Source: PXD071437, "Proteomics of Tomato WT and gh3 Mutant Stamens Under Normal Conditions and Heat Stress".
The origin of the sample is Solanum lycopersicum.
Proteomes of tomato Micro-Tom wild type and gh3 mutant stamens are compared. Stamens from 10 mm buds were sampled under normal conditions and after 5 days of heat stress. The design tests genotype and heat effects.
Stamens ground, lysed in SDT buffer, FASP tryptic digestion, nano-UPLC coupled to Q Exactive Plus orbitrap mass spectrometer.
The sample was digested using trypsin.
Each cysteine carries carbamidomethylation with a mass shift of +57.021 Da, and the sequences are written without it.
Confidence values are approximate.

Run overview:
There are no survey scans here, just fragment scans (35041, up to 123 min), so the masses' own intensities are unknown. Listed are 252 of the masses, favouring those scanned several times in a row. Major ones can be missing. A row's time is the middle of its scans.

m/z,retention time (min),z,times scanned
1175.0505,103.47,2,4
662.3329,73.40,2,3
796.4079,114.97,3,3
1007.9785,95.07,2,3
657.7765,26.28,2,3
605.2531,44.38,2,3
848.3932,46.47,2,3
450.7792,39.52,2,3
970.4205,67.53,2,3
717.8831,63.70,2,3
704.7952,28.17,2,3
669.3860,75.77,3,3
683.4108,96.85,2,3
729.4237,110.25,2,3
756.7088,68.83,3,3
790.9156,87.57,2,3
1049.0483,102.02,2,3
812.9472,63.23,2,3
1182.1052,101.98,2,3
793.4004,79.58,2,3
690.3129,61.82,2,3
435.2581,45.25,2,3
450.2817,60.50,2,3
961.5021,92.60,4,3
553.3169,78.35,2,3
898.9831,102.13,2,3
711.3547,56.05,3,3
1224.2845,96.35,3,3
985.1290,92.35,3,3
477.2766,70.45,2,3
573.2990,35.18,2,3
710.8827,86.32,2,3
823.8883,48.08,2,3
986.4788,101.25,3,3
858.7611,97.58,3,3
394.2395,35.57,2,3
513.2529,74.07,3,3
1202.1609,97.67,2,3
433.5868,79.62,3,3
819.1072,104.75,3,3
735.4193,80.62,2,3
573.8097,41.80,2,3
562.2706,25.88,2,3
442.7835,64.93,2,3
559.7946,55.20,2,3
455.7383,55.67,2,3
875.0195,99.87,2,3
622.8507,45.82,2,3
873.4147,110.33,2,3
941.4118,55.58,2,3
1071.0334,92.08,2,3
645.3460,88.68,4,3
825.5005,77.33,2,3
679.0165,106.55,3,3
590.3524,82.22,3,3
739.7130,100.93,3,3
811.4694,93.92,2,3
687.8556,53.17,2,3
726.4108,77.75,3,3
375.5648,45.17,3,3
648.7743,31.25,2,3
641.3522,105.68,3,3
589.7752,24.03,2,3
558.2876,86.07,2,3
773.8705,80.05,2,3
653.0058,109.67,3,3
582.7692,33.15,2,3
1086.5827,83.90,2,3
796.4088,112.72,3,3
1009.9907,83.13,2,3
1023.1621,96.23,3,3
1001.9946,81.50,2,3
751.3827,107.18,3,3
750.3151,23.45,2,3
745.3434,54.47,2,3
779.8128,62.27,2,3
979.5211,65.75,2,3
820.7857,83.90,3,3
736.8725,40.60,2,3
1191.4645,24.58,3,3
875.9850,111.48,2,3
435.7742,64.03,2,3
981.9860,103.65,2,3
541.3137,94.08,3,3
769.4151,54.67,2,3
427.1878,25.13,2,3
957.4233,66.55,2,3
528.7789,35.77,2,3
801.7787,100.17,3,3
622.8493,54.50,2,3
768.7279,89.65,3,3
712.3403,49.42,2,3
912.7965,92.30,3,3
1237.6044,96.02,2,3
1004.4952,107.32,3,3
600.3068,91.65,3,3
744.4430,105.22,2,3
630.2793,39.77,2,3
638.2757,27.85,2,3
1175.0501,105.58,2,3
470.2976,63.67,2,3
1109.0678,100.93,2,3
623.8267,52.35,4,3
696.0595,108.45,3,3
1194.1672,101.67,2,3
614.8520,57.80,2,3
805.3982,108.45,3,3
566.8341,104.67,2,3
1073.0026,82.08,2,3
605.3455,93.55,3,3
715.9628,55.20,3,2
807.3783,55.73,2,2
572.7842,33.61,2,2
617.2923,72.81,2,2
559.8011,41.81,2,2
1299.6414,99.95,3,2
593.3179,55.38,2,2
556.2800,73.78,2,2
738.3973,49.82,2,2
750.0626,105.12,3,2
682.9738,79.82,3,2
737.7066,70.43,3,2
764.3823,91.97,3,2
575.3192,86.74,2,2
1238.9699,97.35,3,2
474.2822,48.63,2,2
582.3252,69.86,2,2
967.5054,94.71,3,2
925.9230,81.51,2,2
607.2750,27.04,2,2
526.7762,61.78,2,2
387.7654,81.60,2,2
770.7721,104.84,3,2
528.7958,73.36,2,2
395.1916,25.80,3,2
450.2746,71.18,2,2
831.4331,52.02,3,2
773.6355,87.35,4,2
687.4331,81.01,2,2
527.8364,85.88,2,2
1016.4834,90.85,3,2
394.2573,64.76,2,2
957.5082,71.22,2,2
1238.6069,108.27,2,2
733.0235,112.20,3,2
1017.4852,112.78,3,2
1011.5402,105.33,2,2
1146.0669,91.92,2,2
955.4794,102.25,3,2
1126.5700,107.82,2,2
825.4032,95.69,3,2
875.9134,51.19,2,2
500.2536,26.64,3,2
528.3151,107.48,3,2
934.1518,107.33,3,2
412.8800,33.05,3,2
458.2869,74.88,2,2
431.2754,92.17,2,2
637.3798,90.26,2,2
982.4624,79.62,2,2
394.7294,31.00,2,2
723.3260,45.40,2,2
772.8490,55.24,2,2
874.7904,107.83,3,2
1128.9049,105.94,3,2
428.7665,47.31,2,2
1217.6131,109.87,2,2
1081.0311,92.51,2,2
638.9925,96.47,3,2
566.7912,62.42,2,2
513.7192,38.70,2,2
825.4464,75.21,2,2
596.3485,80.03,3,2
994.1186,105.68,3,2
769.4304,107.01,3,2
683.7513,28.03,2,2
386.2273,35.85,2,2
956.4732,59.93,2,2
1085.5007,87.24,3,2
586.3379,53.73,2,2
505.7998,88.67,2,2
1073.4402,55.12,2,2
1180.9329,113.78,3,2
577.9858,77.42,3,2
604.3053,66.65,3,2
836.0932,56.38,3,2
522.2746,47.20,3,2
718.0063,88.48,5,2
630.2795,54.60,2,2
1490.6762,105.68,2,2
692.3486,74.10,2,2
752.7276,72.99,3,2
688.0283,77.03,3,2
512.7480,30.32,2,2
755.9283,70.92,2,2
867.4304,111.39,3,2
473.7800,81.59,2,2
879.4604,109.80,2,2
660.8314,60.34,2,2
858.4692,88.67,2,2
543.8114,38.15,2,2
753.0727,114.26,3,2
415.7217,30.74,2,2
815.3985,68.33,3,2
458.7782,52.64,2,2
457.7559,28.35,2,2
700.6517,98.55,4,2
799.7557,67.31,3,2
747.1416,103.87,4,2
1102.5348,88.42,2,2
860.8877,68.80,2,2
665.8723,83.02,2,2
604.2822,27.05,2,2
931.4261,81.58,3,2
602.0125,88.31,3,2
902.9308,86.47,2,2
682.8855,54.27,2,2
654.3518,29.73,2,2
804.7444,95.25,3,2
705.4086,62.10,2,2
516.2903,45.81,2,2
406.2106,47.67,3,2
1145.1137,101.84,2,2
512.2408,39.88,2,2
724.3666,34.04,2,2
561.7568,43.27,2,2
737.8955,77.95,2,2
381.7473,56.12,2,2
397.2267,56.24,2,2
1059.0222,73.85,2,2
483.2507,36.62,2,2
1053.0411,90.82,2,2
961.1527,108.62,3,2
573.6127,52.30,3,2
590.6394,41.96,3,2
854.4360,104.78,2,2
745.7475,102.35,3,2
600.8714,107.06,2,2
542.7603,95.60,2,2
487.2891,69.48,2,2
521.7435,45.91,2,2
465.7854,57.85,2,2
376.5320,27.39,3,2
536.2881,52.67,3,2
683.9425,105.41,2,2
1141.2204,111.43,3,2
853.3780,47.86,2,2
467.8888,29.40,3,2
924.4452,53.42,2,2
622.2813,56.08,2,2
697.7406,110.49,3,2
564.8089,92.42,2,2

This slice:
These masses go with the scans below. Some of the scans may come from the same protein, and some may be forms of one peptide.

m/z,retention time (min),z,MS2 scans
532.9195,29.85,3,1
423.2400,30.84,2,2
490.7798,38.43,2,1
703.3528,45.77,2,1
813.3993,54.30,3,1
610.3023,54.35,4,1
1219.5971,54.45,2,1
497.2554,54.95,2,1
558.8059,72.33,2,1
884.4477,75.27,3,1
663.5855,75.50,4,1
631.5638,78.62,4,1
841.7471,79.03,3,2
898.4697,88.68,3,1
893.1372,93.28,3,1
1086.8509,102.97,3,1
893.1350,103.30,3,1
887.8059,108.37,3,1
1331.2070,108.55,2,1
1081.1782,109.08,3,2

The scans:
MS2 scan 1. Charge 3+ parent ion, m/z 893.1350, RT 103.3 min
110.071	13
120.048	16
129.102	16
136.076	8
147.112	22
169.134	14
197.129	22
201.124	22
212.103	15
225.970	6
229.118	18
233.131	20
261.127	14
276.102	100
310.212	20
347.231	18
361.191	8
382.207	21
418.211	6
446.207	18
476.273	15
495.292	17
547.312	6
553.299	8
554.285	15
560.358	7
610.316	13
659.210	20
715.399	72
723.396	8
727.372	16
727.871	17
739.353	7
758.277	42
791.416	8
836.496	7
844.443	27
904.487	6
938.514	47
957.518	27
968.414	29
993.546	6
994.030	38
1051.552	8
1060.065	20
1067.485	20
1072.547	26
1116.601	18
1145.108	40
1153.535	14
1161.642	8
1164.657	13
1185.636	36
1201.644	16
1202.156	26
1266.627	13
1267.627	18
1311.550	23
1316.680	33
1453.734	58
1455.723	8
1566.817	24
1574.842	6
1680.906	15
Peptide call: GAM[Oxidation]LGLDQPVIIHMLDIEPAAESLK [99%]
From: Malate dehydrogenase (cMDH, Q645N0)
Peak labels: 110.071 (immonium H), 129.102 (y(1)-H2O), 147.112 (y(1)), 169.134 (int(PV-CO)), 197.129 (int(PV)), 201.124 (int(SL)), 212.103 (b(3)-CH4SO), 229.118 (int(LD)), 233.131 (int(M[Oxidation]L-CO)), 261.127 (int(M[Oxidation]L)), 276.102 (b(3)), 310.212 (int(PVI)), 347.231 (y(3)), 382.207 (b(5)-CH4SO), 418.211 (a(5)), 446.207 (b(5)), 476.273 (y(4)), 495.292 (b(6)-CH4SO), 547.312 (y(5)), 560.358 (int(PVIIH)), 610.316 (b(7)-CH4SO), 715.399 (y(7)), 727.372 (y(13)++), 727.871 (y(13)++ iso1), 844.443 (y(8)), 938.514 (y(17)++), 957.518 (y(9)), 993.546 (y(18)-H2O++), 994.030 (y(18)-NH3++), 1051.552 (y(19)-NH3++), 1060.065 (y(19)++), 1072.547 (y(10)), 1116.601 (y(20)++), 1145.108 (y(21)++), 1185.636 (y(11)), 1201.644 (y(22)++), 1202.156 (y(22)++ iso1), 1316.680 (y(12)), 1453.734 (y(13)), 1566.817 (y(14))

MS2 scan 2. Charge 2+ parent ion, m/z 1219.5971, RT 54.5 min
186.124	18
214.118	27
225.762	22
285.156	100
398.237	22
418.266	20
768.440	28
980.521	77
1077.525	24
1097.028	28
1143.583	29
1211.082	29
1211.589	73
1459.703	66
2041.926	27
Peptide call: NVAIWGNHSSTQYPDVNHATVK [90%]
From: Malate dehydrogenase (cMDH, Q645N0)
Peak labels: 186.124 (a(2)), 214.118 (b(2)), 285.156 (b(3)), 398.237 (b(4)), 418.266 (y(4)), 768.440 (y(7)), 980.521 (y(9)), 1077.525 (y(19)++), 1097.028 (b(20)++), 1143.583 (y(10)), 1211.082 (precursor-NH3++), 1211.589 (precursor-NH3++ iso1), 1459.703 (y(13))

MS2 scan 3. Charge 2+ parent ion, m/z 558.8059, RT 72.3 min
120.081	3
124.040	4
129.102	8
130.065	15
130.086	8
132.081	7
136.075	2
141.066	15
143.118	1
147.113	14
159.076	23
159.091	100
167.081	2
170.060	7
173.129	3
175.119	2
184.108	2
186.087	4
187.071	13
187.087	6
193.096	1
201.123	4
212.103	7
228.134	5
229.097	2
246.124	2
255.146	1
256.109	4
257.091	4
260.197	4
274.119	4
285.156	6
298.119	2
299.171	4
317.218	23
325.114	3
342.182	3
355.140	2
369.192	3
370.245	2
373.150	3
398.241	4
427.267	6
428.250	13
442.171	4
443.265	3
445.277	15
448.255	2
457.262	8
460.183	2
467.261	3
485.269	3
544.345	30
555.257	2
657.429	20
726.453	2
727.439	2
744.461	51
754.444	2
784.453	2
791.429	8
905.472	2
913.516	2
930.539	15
Peptide call: GEWSIVQGLK [99%]
From: Malate dehydrogenase (cMDH, Q645N0)
Peak labels: 129.102 (y(1)-H2O), 130.086 (y(1)-NH3), 147.113 (y(1)), 159.076 (a(2)), 159.091 (immonium W), 173.129 (int(SI-CO)), 186.087 (int(QG)), 187.071 (b(2)), 201.123 (int(SI)), 228.134 (int(VQ)), 246.124 (int(WS-CO)), 256.109 (int(WS-H2O)), 260.197 (y(2)), 274.119 (int(WS)), 285.156 (int(VQG)), 299.171 (int(QGL)), 317.218 (y(3)), 355.140 (b(3)-H2O), 373.150 (b(3)), 398.241 (int(IVQG)), 427.267 (y(4)-H2O), 428.250 (y(4)-NH3), 442.171 (b(4)-H2O), 445.277 (y(4)), 457.262 (y(8)-NH3++), 460.183 (b(4)), 544.345 (y(5)), 555.257 (b(5)-H2O), 657.429 (y(6)), 726.453 (y(7)-H2O), 727.439 (y(7)-NH3), 744.461 (y(7)), 913.516 (y(8)-NH3), 930.539 (y(8))

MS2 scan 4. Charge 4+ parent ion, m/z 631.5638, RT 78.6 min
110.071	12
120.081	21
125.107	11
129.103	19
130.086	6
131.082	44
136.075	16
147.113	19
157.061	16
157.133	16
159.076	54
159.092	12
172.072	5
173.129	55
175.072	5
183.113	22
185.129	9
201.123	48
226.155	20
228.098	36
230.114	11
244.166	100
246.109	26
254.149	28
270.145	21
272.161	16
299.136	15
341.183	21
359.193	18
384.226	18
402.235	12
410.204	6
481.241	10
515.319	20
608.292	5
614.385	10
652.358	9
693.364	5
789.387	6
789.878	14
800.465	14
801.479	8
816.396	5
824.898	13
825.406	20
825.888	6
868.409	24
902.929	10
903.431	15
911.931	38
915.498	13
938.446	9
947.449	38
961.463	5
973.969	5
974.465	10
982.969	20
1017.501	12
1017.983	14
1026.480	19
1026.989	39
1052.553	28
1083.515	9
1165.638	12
Peptide call: LSSALSAASSACDHIHDWVLGTPK [99%]
From: Malate dehydrogenase (cMDH, Q645N0)
Peak labels: 110.071 (immonium H), 129.103 (y(1)-H2O), 130.086 (y(1)-NH3), 131.082 (int(SA-CO)), 147.113 (y(1)), 157.061 (int(SS-H2O)), 157.133 (int(AL-CO)), 159.076 (int(SA)), 159.092 (immonium W), 173.129 (a(2)), 175.072 (int(SS)), 183.113 (b(2)-H2O), 185.129 (int(AL)), 201.123 (b(2)), 226.155 (y(2)-H2O), 228.098 (int(SSA-H2O)), 230.114 (int(SAA)), 244.166 (y(2)), 246.109 (int(SSA)), 254.149 (int(SAL-H2O)), 270.145 (b(3)-H2O), 272.161 (int(SAL)), 341.183 (b(4)-H2O), 359.193 (b(4)), 384.226 (y(4)-H2O), 402.235 (y(4)), 515.319 (y(5)), 608.292 (y(16)+++), 614.385 (y(6)), 789.387 (y(13)++), 800.465 (y(7)), 824.898 (y(14)++), 825.406 (y(14)++ iso1), 868.409 (y(15)++), 902.929 (y(16)-H2O++), 903.431 (y(16)-H2O++ iso1), 911.931 (y(16)++), 915.498 (y(8)), 938.446 (y(17)-H2O++), 947.449 (y(17)++), 973.969 (y(18)-H2O++), 974.465 (y(18)-H2O++ iso1), 982.969 (y(18)++), 1026.480 (y(19)++), 1026.989 (y(19)++ iso1), 1052.553 (y(9)), 1165.638 (y(10))

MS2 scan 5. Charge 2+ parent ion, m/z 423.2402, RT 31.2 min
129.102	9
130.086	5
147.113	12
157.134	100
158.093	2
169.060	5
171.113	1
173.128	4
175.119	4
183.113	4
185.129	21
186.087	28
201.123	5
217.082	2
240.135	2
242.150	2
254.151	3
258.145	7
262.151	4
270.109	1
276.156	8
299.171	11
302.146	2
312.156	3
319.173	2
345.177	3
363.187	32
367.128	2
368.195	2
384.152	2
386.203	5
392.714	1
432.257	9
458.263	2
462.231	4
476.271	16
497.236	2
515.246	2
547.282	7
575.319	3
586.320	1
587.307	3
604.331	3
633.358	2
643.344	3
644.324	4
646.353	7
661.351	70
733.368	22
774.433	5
Peptide call: ALGQISEK [99%]
From: Malate dehydrogenase (cMDH, Q645N0)
Peak labels: 129.102 (y(1)-H2O), 130.086 (y(1)-NH3), 147.113 (y(1)), 157.134 (a(2)), 158.093 (int(GQ-CO)), 171.113 (int(LG)), 173.128 (int(IS-CO)), 183.113 (int(IS-H2O)), 185.129 (b(2)), 186.087 (int(GQ)), 201.123 (int(IS)), 217.082 (int(SE)), 242.150 (b(3)), 258.145 (y(2)-H2O), 276.156 (y(2)), 299.171 (int(LGQ)), 345.177 (y(3)-H2O), 363.187 (y(3)), 386.203 (int(GQIS)), 458.263 (y(4)-H2O), 476.271 (y(4)), 586.320 (y(5)-H2O), 587.307 (y(5)-NH3), 604.331 (y(5)), 643.344 (y(6)-H2O), 644.324 (y(6)-NH3), 661.351 (y(6)), 774.433 (y(7))

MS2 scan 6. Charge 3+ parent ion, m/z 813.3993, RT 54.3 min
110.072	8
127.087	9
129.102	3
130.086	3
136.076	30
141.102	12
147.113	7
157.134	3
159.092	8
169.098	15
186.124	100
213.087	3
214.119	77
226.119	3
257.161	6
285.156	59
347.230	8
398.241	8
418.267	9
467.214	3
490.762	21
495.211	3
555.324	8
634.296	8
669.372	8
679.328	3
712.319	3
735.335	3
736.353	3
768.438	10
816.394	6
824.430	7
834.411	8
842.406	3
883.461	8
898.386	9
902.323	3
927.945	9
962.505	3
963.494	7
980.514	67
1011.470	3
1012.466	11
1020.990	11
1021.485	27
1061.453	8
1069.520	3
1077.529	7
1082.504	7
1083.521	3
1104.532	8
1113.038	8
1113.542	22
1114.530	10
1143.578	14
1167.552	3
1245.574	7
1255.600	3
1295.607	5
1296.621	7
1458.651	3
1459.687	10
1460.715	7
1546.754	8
The same neutral mass as scan 2, in a different charge state and at about the same time. Recurring here: that scan's b(2), b(3), b(4), y(4), y(7), y(9), y(10) and y(19)++.
Peptide call: NVAIWGNHSSTQYPDVNHATVK [99%]
From: Malate dehydrogenase (cMDH, Q645N0)
Peak labels: 110.072 (immonium H), 129.102 (y(1)-H2O), 130.086 (y(1)-NH3), 136.076 (immonium Y), 147.113 (y(1)), 159.092 (immonium W), 186.124 (a(2)), 213.087 (int(PD)), 214.119 (b(2)), 257.161 (a(3)), 285.156 (b(3)), 347.230 (y(3)), 398.241 (b(4)), 418.267 (y(4)), 490.762 (y(9)++), 495.211 (int(WGNH)), 555.324 (y(5)), 634.296 (int(PDVNHA)), 669.372 (y(6)), 768.438 (y(7)), 842.406 (y(15)++), 883.461 (y(8)), 927.945 (y(17)++), 962.505 (y(9)-H2O), 963.494 (y(9)-NH3), 980.514 (y(9)), 1012.466 (y(18)-NH3++), 1020.990 (y(18)++), 1021.485 (y(18)++ iso1), 1077.529 (y(19)++), 1104.532 (y(20)-NH3++), 1113.038 (y(20)++), 1143.578 (y(10)), 1167.552 (b(11)), 1295.607 (b(12)), 1296.621 (b(12) iso1), 1546.754 (y(14))

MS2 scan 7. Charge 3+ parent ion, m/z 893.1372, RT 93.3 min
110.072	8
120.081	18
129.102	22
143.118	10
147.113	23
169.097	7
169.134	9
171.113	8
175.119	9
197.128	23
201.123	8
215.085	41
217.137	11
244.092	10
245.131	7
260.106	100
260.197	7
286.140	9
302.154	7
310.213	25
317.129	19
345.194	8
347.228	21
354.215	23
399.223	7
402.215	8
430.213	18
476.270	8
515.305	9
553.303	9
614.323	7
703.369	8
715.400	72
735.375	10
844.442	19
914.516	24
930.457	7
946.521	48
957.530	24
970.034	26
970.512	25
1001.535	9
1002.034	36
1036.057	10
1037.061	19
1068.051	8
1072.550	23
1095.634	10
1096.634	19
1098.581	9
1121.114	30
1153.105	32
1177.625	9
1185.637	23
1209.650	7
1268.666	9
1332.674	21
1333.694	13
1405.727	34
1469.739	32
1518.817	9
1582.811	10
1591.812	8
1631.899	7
The same precursor as scan 1, but 10 min earlier. A modification may sit on another residue here, which would move the fragments between the two sites. Recurring here: that scan's y(1), y(3), y(4), y(7), y(8), y(9), y(10) and y(11).
Peptide call: GAMLGLDQPVIIHM[Oxidation]LDIEPAAESLK [99%]
From: Malate dehydrogenase (cMDH, Q645N0)
Peak labels: 110.072 (immonium H), 129.102 (y(1)-H2O), 143.118 (int(LG-CO)), 147.113 (y(1)), 169.097 (int(PA)), 169.134 (int(PV-CO)), 171.113 (int(LG)), 197.128 (int(PV)), 201.123 (int(SL)), 217.137 (int(ML-CO)), 244.092 (int(DQ)), 245.131 (int(ML)), 260.106 (b(3)), 260.197 (y(2)), 286.140 (int(GLD)), 302.154 (int(MLG)), 310.213 (int(PVI)), 347.228 (y(3)), 399.223 (int(LGLD)), 402.215 (a(5)), 430.213 (b(5)), 476.270 (y(4)), 703.369 (y(13)-CH4SO++), 715.400 (y(7)), 735.375 (y(13)++), 844.442 (y(8)), 914.516 (y(17)-CH4SO++), 946.521 (y(17)++), 957.530 (y(9)), 1001.535 (y(18)-H2O++), 1002.034 (y(18)-NH3++), 1036.057 (y(19)-CH4SO++), 1068.051 (y(19)++), 1072.550 (y(10)), 1121.114 (y(21)-CH4SO++), 1153.105 (y(21)++), 1185.637 (y(11)), 1209.650 (y(22)++), 1268.666 (y(12)-CH4SO), 1332.674 (y(12)), 1405.727 (y(13)-CH4SO), 1469.739 (y(13)), 1518.817 (y(14)-CH4SO), 1582.811 (y(14)), 1631.899 (y(15)-CH4SO)

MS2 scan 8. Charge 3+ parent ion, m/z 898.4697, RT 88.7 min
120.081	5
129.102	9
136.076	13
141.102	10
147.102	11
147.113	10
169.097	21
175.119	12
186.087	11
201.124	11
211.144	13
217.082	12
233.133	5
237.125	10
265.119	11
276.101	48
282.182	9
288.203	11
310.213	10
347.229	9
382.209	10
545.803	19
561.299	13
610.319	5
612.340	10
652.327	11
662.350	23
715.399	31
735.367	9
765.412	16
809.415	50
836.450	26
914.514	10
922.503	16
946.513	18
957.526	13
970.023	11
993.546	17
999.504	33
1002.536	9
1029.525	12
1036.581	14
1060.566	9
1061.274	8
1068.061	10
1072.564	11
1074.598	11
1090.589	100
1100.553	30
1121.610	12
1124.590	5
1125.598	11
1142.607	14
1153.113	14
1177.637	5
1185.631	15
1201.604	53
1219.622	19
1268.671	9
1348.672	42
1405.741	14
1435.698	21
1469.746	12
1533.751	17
Compared with scan 7, this peptide measures about 16.00 Da heavier. The peaks in common include scan 7's y(9), y(10), y(11), y(13), y(13)++, y(17)++, y(19)++ and y(21)++. Moved by the same mass: that scan's b(3) to 276.101.
Peptide call: GAM[Oxidation]LGLDQPVIIHM[Oxidation]LDIEPAAESLK [99%]
From: Malate dehydrogenase (cMDH, Q645N0)
Peak labels: 129.102 (y(1)-H2O), 147.113 (y(1)), 276.101 (b(3)), 310.213 (int(PVI)), 347.229 (y(3)), 382.209 (b(5)-CH4SO), 610.319 (b(7)-CH4SO), 715.399 (y(7)), 735.367 (y(13)++), 914.514 (y(17)-CH4SO++), 946.513 (y(17)++), 957.526 (y(9)), 1029.525 (b(19)-H2O++), 1068.061 (y(19)++), 1072.564 (y(10)), 1100.553 (b(21)-H2O++), 1124.590 (y(20)++), 1153.113 (y(21)++), 1185.631 (y(11)), 1268.671 (y(12)-CH4SO), 1405.741 (y(13)-CH4SO), 1469.746 (y(13))
Apparently also in the isolation window: YTGQFTTYALCGFIR [z=2] - 175.119 (y(1)), 265.119 (b(2)), 288.203 (y(2)), 652.327 (y(5)), 765.412 (y(6)), 836.450 (y(7)), 999.504 (y(8)), 1201.604 (y(10)), 1348.672 (y(11)), 1533.751 (y(13))

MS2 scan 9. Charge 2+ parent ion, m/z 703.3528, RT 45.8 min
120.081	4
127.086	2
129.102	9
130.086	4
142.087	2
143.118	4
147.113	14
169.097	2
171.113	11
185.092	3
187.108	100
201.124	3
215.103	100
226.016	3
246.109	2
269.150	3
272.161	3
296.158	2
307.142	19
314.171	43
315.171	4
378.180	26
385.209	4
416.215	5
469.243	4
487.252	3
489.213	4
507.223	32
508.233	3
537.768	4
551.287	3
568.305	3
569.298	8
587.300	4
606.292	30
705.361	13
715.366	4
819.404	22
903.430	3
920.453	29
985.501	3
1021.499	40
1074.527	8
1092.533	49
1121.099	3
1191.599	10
Peptide call: DVVATTNVVEACK [99%]
From: Malate dehydrogenase (cMDH, Q645N0)
Peak labels: 129.102 (y(1)-H2O), 130.086 (y(1)-NH3), 143.118 (int(VA-CO)), 147.113 (y(1)), 171.113 (int(VA)), 187.108 (a(2)), 215.103 (b(2)), 272.161 (int(VAT)), 296.158 (b(3)-H2O), 307.142 (y(2)), 314.171 (b(3)), 378.180 (y(3)), 385.209 (b(4)), 416.215 (int(TTNV)), 489.213 (y(4)-H2O), 507.223 (y(4)), 537.768 (y(10)-H2O++), 569.298 (b(6)-H2O), 587.300 (b(6)), 606.292 (y(5)), 705.361 (y(6)), 819.404 (y(7)), 903.430 (y(8)-NH3), 920.453 (y(8)), 1021.499 (y(9)), 1074.527 (y(10)-H2O), 1092.533 (y(10)), 1191.599 (y(11))

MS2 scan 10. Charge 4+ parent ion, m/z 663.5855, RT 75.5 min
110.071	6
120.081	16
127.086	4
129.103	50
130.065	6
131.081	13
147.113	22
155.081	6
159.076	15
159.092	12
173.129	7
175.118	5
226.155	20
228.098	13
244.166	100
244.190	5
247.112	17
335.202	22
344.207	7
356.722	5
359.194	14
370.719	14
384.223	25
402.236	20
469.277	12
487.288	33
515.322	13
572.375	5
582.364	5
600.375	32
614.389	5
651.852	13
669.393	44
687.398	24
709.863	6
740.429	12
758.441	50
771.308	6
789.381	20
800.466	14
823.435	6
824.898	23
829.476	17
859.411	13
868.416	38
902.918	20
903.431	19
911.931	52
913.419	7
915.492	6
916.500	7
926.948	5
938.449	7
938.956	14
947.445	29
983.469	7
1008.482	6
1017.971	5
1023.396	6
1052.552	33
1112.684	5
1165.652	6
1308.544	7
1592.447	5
Compared with scan 4, the neutral mass is about 128.09 Da heavier. Shared peaks include scan 4's y(8), y(9), y(10), y(13)++, y(14)++, y(15)++, y(16)++ and y(17)++. Shifted by that mass: scan 4's b(4) to 487.288 (b(5) here).
Peptide call: KLSSALSAASSACDHIHDWVLGTPK [99%]
From: Malate dehydrogenase (cMDH, Q645N0)
Peak labels: 110.071 (immonium H), 129.103 (y(1)-H2O), 131.081 (int(SA-CO)), 147.113 (y(1)), 159.076 (int(SA)), 159.092 (immonium W), 226.155 (y(2)-H2O), 244.166 (y(2)), 335.202 (b(7)-H2O++), 344.207 (b(7)++), 359.194 (int(LSSA)), 370.719 (b(8)-H2O++), 384.223 (y(4)-H2O), 402.236 (y(4)), 469.277 (b(5)-H2O), 487.288 (b(5)), 515.322 (y(5)), 572.375 (a(6)), 582.364 (b(6)-H2O), 600.375 (b(6)), 614.389 (y(6)), 651.852 (y(11)++), 669.393 (b(7)-H2O), 687.398 (b(7)), 740.429 (b(8)-H2O), 758.441 (b(8)), 789.381 (y(13)++), 800.466 (y(7)), 824.898 (y(14)++), 829.476 (b(9)), 859.411 (y(15)-H2O++), 868.416 (y(15)++), 902.918 (y(16)-H2O++), 903.431 (y(16)-NH3++), 911.931 (y(16)++), 915.492 (y(8)), 916.500 (b(10)), 938.449 (y(17)-H2O++), 938.956 (y(17)-H2O++ iso1), 947.445 (y(17)++), 1017.971 (y(19)-NH3++), 1052.552 (y(9)), 1165.652 (y(10))

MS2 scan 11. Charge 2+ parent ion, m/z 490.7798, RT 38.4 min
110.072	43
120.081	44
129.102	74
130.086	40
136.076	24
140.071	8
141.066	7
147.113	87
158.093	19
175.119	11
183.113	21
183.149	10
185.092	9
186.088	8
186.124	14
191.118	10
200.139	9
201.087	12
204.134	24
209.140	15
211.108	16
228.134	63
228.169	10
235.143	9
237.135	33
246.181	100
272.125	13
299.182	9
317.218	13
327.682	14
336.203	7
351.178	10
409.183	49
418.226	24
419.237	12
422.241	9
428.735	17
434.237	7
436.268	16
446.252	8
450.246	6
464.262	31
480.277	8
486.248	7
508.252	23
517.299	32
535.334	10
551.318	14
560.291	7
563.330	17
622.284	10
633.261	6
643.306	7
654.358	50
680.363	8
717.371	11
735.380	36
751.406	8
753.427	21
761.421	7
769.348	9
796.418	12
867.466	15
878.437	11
Peptide call: LNVHVGDVK [99%]
From: Malate dehydrogenase (cMDH, Q645N0)
Peak labels: 110.072 (immonium H), 129.102 (y(1)-H2O), 130.086 (y(1)-NH3), 147.113 (y(1)), 200.139 (a(2)), 209.140 (int(VH-CO)), 211.108 (b(2)-NH3), 228.134 (b(2)), 228.169 (y(2)-H2O), 237.135 (int(VH)), 246.181 (y(2)), 272.125 (int(VGD)), 327.682 (y(6)++), 336.203 (int(VHV)), 351.178 (int(NVH)), 409.183 (int(HVGD)), 418.226 (y(4)), 434.237 (y(8)++), 436.268 (a(4)), 446.252 (b(4)-H2O), 450.246 (int(NVHV)), 464.262 (b(4)), 517.299 (y(5)), 535.334 (a(5)), 563.330 (b(5)), 654.358 (y(6)), 717.371 (b(7)-H2O), 735.380 (b(7)), 753.427 (y(7)), 867.466 (y(8))

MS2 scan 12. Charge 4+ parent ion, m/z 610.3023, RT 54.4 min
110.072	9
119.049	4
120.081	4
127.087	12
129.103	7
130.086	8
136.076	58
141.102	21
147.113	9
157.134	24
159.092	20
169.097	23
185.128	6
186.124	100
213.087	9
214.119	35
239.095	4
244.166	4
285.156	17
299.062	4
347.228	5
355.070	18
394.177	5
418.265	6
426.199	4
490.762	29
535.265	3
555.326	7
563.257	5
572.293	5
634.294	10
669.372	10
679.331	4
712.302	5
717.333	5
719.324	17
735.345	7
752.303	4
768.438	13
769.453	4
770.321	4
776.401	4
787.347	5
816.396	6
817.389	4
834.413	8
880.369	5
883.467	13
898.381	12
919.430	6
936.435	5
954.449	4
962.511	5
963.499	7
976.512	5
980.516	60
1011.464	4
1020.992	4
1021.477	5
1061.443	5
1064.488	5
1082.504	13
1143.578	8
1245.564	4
The same neutral mass as scan 2, at another charge and at about the same time. Shared peaks include scan 2's b(2), b(3), y(4), y(7), y(9) and y(10).
Peptide call: NVAIWGNHSSTQYPDVNHATVK [99%]
From: Malate dehydrogenase (cMDH, Q645N0)
Peak labels: 110.072 (immonium H), 129.103 (y(1)-H2O), 130.086 (y(1)-NH3), 136.076 (immonium Y), 147.113 (y(1)), 157.134 (int(AI-CO)), 159.092 (immonium W), 185.128 (int(AI)), 186.124 (a(2)), 213.087 (int(PD)), 214.119 (b(2)), 285.156 (b(3)), 347.228 (y(3)), 418.265 (y(4)), 426.199 (int(PDVN)), 490.762 (y(9)++), 555.326 (y(5)), 563.257 (int(PDVNH)), 572.293 (y(10)++), 634.294 (int(PDVNHA)), 669.372 (y(6)), 768.438 (y(7)), 883.467 (y(8)), 919.430 (y(17)-NH3++), 962.511 (y(9)-H2O), 963.499 (y(9)-NH3), 980.516 (y(9)), 1020.992 (y(18)++), 1143.578 (y(10))

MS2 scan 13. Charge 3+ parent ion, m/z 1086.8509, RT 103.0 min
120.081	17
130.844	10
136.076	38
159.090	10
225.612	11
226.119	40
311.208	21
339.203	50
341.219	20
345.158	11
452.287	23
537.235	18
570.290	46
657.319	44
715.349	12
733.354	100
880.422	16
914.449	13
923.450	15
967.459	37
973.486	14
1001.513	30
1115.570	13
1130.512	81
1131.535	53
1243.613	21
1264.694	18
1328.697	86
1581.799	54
Peptide call: GTWVSM[Oxidation]GVYSDGSYGIPAGLIYSFPVTCEK picked at isotope +1 [90%]
From: Malate dehydrogenase (cMDH, Q645N0)
Peak labels: 120.081 (immonium F), 136.076 (immonium Y), 159.090 (immonium W), 226.119 (int(PAG)), 339.203 (int(GIPA)), 345.158 (b(3)), 452.287 (int(PAGLI)), 537.235 (y(4)), 715.349 (y(6)-H2O), 733.354 (y(6)), 880.422 (y(7)), 967.459 (y(8)), 1001.513 (y(18)++), 1130.512 (y(9)), 1243.613 (y(10)), 1581.799 (y(14))

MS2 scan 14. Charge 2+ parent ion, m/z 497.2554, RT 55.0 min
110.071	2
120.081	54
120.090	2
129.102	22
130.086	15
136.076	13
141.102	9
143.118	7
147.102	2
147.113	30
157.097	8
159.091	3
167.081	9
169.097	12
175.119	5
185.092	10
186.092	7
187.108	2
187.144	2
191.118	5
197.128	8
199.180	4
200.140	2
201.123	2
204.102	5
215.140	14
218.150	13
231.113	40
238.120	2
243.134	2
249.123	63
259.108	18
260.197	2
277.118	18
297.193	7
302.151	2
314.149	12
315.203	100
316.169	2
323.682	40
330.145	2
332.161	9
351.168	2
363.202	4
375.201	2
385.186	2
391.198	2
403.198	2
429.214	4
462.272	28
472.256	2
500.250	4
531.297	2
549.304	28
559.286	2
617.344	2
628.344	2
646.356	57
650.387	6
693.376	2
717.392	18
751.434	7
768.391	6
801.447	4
Peptide call: EFAPSFPAK [99%]
From: Malate dehydrogenase (cMDH, Q645N0)
Peak labels: 120.081 (immonium F), 129.102 (y(1)-H2O), 130.086 (y(1)-NH3), 141.102 (int(AP-CO)), 147.113 (y(1)), 157.097 (int(PS-CO)), 167.081 (int(PS-H2O)), 169.097 (int(AP)), 185.092 (int(PS)), 200.140 (y(2)-H2O), 201.123 (y(2)-NH3), 218.150 (y(2)), 249.123 (a(2)), 259.108 (b(2)-H2O), 277.118 (b(2)), 297.193 (y(3)-H2O), 314.149 (int(PSF-H2O)), 315.203 (y(3)), 323.682 (y(6)++), 330.145 (b(3)-H2O), 332.161 (int(PSF)), 403.198 (int(FAPS)), 429.214 (int(PSFP)), 462.272 (y(4)), 500.250 (int(PSFPA)), 531.297 (y(5)-H2O), 549.304 (y(5)), 628.344 (y(6)-H2O), 646.356 (y(6)), 717.392 (y(7))

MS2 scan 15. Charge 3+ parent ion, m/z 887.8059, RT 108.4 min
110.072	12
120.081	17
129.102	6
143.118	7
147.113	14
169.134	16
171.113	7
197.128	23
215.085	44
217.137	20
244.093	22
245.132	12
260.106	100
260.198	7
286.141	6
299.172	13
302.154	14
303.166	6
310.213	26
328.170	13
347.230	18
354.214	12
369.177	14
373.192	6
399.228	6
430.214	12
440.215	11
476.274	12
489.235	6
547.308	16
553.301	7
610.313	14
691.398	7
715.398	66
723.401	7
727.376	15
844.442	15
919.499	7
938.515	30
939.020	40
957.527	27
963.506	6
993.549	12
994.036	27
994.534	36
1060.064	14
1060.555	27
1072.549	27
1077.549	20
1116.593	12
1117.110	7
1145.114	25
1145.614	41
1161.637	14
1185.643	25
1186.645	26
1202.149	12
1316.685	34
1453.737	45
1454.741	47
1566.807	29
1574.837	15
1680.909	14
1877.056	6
Against scan 1, this peptide measures about 15.99 Da lighter. Recurring here: that scan's y(12), y(13), y(13)++, y(14), y(17)++, y(19)++, y(20)++ and y(21)++. Shifted by that mass: scan 1's b(3) to 260.106, b(5) to 430.214.
Peptide call: GAMLGLDQPVIIHMLDIEPAAESLK [99%]
From: Malate dehydrogenase (cMDH, Q645N0)
Peak labels: 110.072 (immonium H), 129.102 (y(1)-H2O), 143.118 (int(LG-CO)), 147.113 (y(1)), 169.134 (int(PV-CO)), 171.113 (int(LG)), 197.128 (int(PV)), 217.137 (int(ML-CO)), 244.093 (int(DQ)), 245.132 (int(ML)), 260.106 (b(3)), 260.198 (y(2)), 286.141 (int(GLD)), 302.154 (int(MLG)), 310.213 (int(PVI)), 347.230 (y(3)), 369.177 (int(EPAA)), 373.192 (b(4)), 430.214 (b(5)), 440.215 (int(DQPV)), 476.274 (y(4)), 547.308 (y(5)), 691.398 (int(PVIIHM)), 715.398 (y(7)), 727.376 (y(13)++), 844.442 (y(8)), 938.515 (y(17)++), 939.020 (y(17)++ iso1), 957.527 (y(9)), 993.549 (y(18)-H2O++), 994.036 (y(18)-NH3++), 994.534 (y(18)-NH3++ iso1), 1060.064 (y(19)++), 1072.549 (y(10)), 1116.593 (y(20)++), 1145.114 (y(21)++), 1145.614 (y(21)++ iso1), 1185.643 (y(11)), 1186.645 (y(11) iso1), 1316.685 (y(12)), 1453.737 (y(13)), 1454.741 (y(13) iso1), 1566.807 (y(14))

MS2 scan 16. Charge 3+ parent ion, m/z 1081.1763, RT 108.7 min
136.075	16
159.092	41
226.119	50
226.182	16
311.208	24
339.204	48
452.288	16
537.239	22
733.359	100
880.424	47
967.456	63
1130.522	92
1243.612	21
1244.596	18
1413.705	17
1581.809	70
Peptide call: GTWVSMGVYSDGSYGIPAGLIYSFPVTCEK [90%]
From: Malate dehydrogenase (cMDH, Q645N0)
Peak labels: 136.075 (immonium Y), 159.092 (immonium W), 226.119 (int(PAG)), 339.204 (int(GIPA)), 452.288 (int(PAGLI)), 537.239 (y(4)), 733.359 (y(6)), 880.424 (y(7)), 967.456 (y(8)), 1130.522 (y(9)), 1243.612 (y(10)), 1413.705 (y(12)), 1581.809 (y(14))

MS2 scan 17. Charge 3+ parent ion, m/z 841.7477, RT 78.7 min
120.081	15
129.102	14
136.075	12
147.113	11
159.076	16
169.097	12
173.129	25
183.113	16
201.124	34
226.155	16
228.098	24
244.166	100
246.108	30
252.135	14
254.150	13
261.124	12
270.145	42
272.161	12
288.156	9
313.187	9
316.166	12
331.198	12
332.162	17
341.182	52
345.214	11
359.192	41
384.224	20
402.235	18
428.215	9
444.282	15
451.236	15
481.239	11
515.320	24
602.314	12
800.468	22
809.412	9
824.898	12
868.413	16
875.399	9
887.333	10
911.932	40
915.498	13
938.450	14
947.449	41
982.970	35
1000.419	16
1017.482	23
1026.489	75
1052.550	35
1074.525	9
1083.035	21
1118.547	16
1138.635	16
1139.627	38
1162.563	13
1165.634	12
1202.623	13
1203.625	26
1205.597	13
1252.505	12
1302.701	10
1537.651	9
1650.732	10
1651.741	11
Same neutral mass as scan 4, at another charge and at about the same time. Recurring here: that scan's y(9), y(10), y(14)++, y(15)++, y(16)++, y(17)++, y(18)++ and y(19)++.
Peptide call: LSSALSAASSACDHIHDWVLGTPK [99%]
From: Malate dehydrogenase (cMDH, Q645N0)
Peak labels: 129.102 (y(1)-H2O), 147.113 (y(1)), 159.076 (int(SA)), 173.129 (a(2)), 183.113 (b(2)-H2O), 201.124 (b(2)), 226.155 (y(2)-H2O), 228.098 (int(SSA-H2O)), 244.166 (y(2)), 246.108 (int(SSA)), 254.150 (int(SAL-H2O)), 270.145 (b(3)-H2O), 272.161 (int(SAL)), 288.156 (b(3)), 331.198 (a(4)), 341.182 (b(4)-H2O), 345.214 (y(3)), 359.192 (b(4)), 384.224 (y(4)-H2O), 402.235 (y(4)), 515.320 (y(5)), 800.468 (y(7)), 824.898 (y(14)++), 868.413 (y(15)++), 911.932 (y(16)++), 915.498 (y(8)), 938.450 (y(17)-H2O++), 947.449 (y(17)++), 982.970 (y(18)++), 1017.482 (y(19)-H2O++), 1026.489 (y(19)++), 1052.550 (y(9)), 1083.035 (y(20)++), 1118.547 (y(21)++), 1165.634 (y(10)), 1302.701 (y(11))

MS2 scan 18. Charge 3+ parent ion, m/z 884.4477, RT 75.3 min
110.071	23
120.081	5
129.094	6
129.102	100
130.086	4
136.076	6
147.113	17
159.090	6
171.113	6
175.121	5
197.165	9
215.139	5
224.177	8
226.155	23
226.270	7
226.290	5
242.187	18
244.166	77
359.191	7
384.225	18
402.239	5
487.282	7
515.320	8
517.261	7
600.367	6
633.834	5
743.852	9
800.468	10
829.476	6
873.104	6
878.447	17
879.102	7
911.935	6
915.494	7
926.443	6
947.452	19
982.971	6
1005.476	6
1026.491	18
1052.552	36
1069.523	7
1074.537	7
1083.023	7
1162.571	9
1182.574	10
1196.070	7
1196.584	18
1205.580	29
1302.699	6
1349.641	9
Same neutral mass as scan 10, at another charge and at about the same time. Shared peaks include that scan's y(2), y(4), y(5), y(7), y(8), y(9), y(16)++ and y(17)++.
Peptide call: KLSSALSAASSACDHIHDWVLGTPK [99%]
From: Malate dehydrogenase (cMDH, Q645N0)
Peak labels: 110.071 (immonium H), 129.102 (y(1)-H2O), 130.086 (y(1)-NH3), 147.113 (y(1)), 159.090 (immonium W), 171.113 (int(LG)), 224.177 (b(2)-H2O), 226.155 (y(2)-H2O), 242.187 (b(2)), 244.166 (y(2)), 359.191 (int(LSSA)), 384.225 (y(4)-H2O), 402.239 (y(4)), 515.320 (y(5)), 600.367 (b(6)), 743.852 (b(15)++), 800.468 (y(7)), 829.476 (b(9)), 878.447 (precursor-H2O+++), 911.935 (y(16)++), 915.494 (y(8)), 926.443 (b(18)++), 947.452 (y(17)++), 982.971 (y(18)++), 1026.491 (y(19)++), 1052.552 (y(9)), 1083.023 (y(20)++), 1196.070 (b(23)-NH3++), 1196.584 (y(23)-H2O++), 1205.580 (y(23)++), 1302.699 (y(11)), 1349.641 (b(14))

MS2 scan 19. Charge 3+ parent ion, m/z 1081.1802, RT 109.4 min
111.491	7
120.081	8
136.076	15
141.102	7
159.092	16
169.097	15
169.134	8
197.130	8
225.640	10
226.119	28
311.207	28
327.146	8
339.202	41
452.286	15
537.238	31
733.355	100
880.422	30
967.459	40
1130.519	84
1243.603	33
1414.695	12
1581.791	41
Same precursor as scan 16. Shared peaks include that scan's y(4), y(6), y(7), y(8), y(9), y(10) and y(14).
Peptide call: GTWVSMGVYSDGSYGIPAGLIYSFPVTCEK [60%]
From: Malate dehydrogenase (cMDH, Q645N0), if the peptide is right
Peak labels: 120.081 (immonium F), 136.076 (immonium Y), 141.102 (int(PA-CO)), 159.092 (immonium W), 169.097 (int(PA)), 169.134 (int(PV-CO)), 197.130 (int(PV)), 226.119 (int(PAG)), 327.146 (b(3)-H2O), 339.202 (int(GIPA)), 452.286 (int(PAGLI)), 537.238 (y(4)), 733.355 (y(6)), 880.422 (y(7)), 967.459 (y(8)), 1130.519 (y(9)), 1243.603 (y(10)), 1581.791 (y(14))

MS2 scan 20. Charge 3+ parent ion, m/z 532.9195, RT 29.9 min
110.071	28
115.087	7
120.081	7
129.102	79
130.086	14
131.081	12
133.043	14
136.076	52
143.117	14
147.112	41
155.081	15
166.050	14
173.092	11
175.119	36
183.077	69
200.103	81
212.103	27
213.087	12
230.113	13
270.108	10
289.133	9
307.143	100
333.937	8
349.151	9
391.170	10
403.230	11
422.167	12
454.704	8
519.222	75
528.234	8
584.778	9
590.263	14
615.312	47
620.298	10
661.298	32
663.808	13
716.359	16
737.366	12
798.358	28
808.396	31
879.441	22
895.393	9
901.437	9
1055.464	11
Peptide call: AQASALEQHAAPDCK [99%]
From: Malate dehydrogenase (cMDH, Q645N0)
Peak labels: 110.071 (immonium H), 129.102 (y(1)-H2O), 130.086 (y(1)-NH3), 133.043 (immonium C(cam)), 147.112 (y(1)), 183.077 (b(2)-NH3), 200.103 (b(2)), 212.103 (int(ASA-H2O)), 213.087 (int(PD)), 230.113 (int(ASA)), 289.133 (y(2)-H2O), 307.143 (y(2)), 391.170 (y(7)-NH3++), 422.167 (y(3)), 454.704 (y(8)-H2O++), 519.222 (y(4)), 528.234 (y(9)++), 584.778 (y(10)++), 590.263 (y(5)), 620.298 (y(11)++), 661.298 (y(6)), 663.808 (y(12)++), 798.358 (y(7)), 1055.464 (y(9))

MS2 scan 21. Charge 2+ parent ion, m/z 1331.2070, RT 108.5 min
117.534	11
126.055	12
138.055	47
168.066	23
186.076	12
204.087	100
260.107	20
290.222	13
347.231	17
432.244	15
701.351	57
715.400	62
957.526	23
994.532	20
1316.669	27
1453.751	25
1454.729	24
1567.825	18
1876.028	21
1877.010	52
Same neutral mass as scan 15, at another charge and at about the same time. Shared peaks include scan 15's b(3), y(3), y(7), y(9), y(12) and y(13).
Peptide call: GAMLGLDQPVIIHMLDIEPAAESLK [90%]
From: Malate dehydrogenase (cMDH, Q645N0)
Peak labels: 260.107 (b(3)), 347.231 (y(3)), 715.400 (y(7)), 957.526 (y(9)), 1316.669 (y(12)), 1453.751 (y(13)), 1876.028 (y(17))

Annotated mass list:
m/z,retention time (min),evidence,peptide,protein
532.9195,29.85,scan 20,AQASALEQHAAPDCK,cMDH
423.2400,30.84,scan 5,ALGQISEK,cMDH
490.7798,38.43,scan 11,LNVHVGDVK,cMDH
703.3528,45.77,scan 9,DVVATTNVVEACK,cMDH
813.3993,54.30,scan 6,NVAIWGNHSSTQYPDVNHATVK,cMDH
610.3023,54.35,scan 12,NVAIWGNHSSTQYPDVNHATVK,cMDH
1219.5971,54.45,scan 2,NVAIWGNHSSTQYPDVNHATVK,cMDH
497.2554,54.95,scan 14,EFAPSFPAK,cMDH
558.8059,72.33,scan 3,GEWSIVQGLK,cMDH
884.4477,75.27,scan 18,KLSSALSAASSACDHIHDWVLGTPK,cMDH
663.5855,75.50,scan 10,KLSSALSAASSACDHIHDWVLGTPK,cMDH
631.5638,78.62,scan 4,LSSALSAASSACDHIHDWVLGTPK,cMDH
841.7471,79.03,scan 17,LSSALSAASSACDHIHDWVLGTPK,cMDH
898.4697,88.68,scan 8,GAM[Oxidation]LGLDQPVIIHM[Oxidation]LDIEPAAESLK,cMDH
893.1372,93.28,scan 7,GAMLGLDQPVIIHM[Oxidation]LDIEPAAESLK,cMDH
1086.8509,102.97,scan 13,GTWVSM[Oxidation]GVYSDGSYGIPAGLIYSFPVTCEK picked at isotope +1,cMDH
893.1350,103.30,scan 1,GAM[Oxidation]LGLDQPVIIHMLDIEPAAESLK,cMDH
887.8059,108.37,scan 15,GAMLGLDQPVIIHMLDIEPAAESLK,cMDH
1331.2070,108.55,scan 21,GAMLGLDQPVIIHMLDIEPAAESLK,cMDH
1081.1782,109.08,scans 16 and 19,GTWVSMGVYSDGSYGIPAGLIYSFPVTCEK,cMDH

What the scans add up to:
- Scans 1, 2, 3, 4, 5, 6, 7, 8, 9, 10, 11, 12, 13, 14, 15, 16, 17, 18, 20 and 21: 11 peptides of Malate dehydrogenase (cMDH, Q645N0). These scans cover residues 30-54, 70-82, 114-128, 145-153, 166-204 and 242-306 of its 334 residues. Scan 19 may belong here too.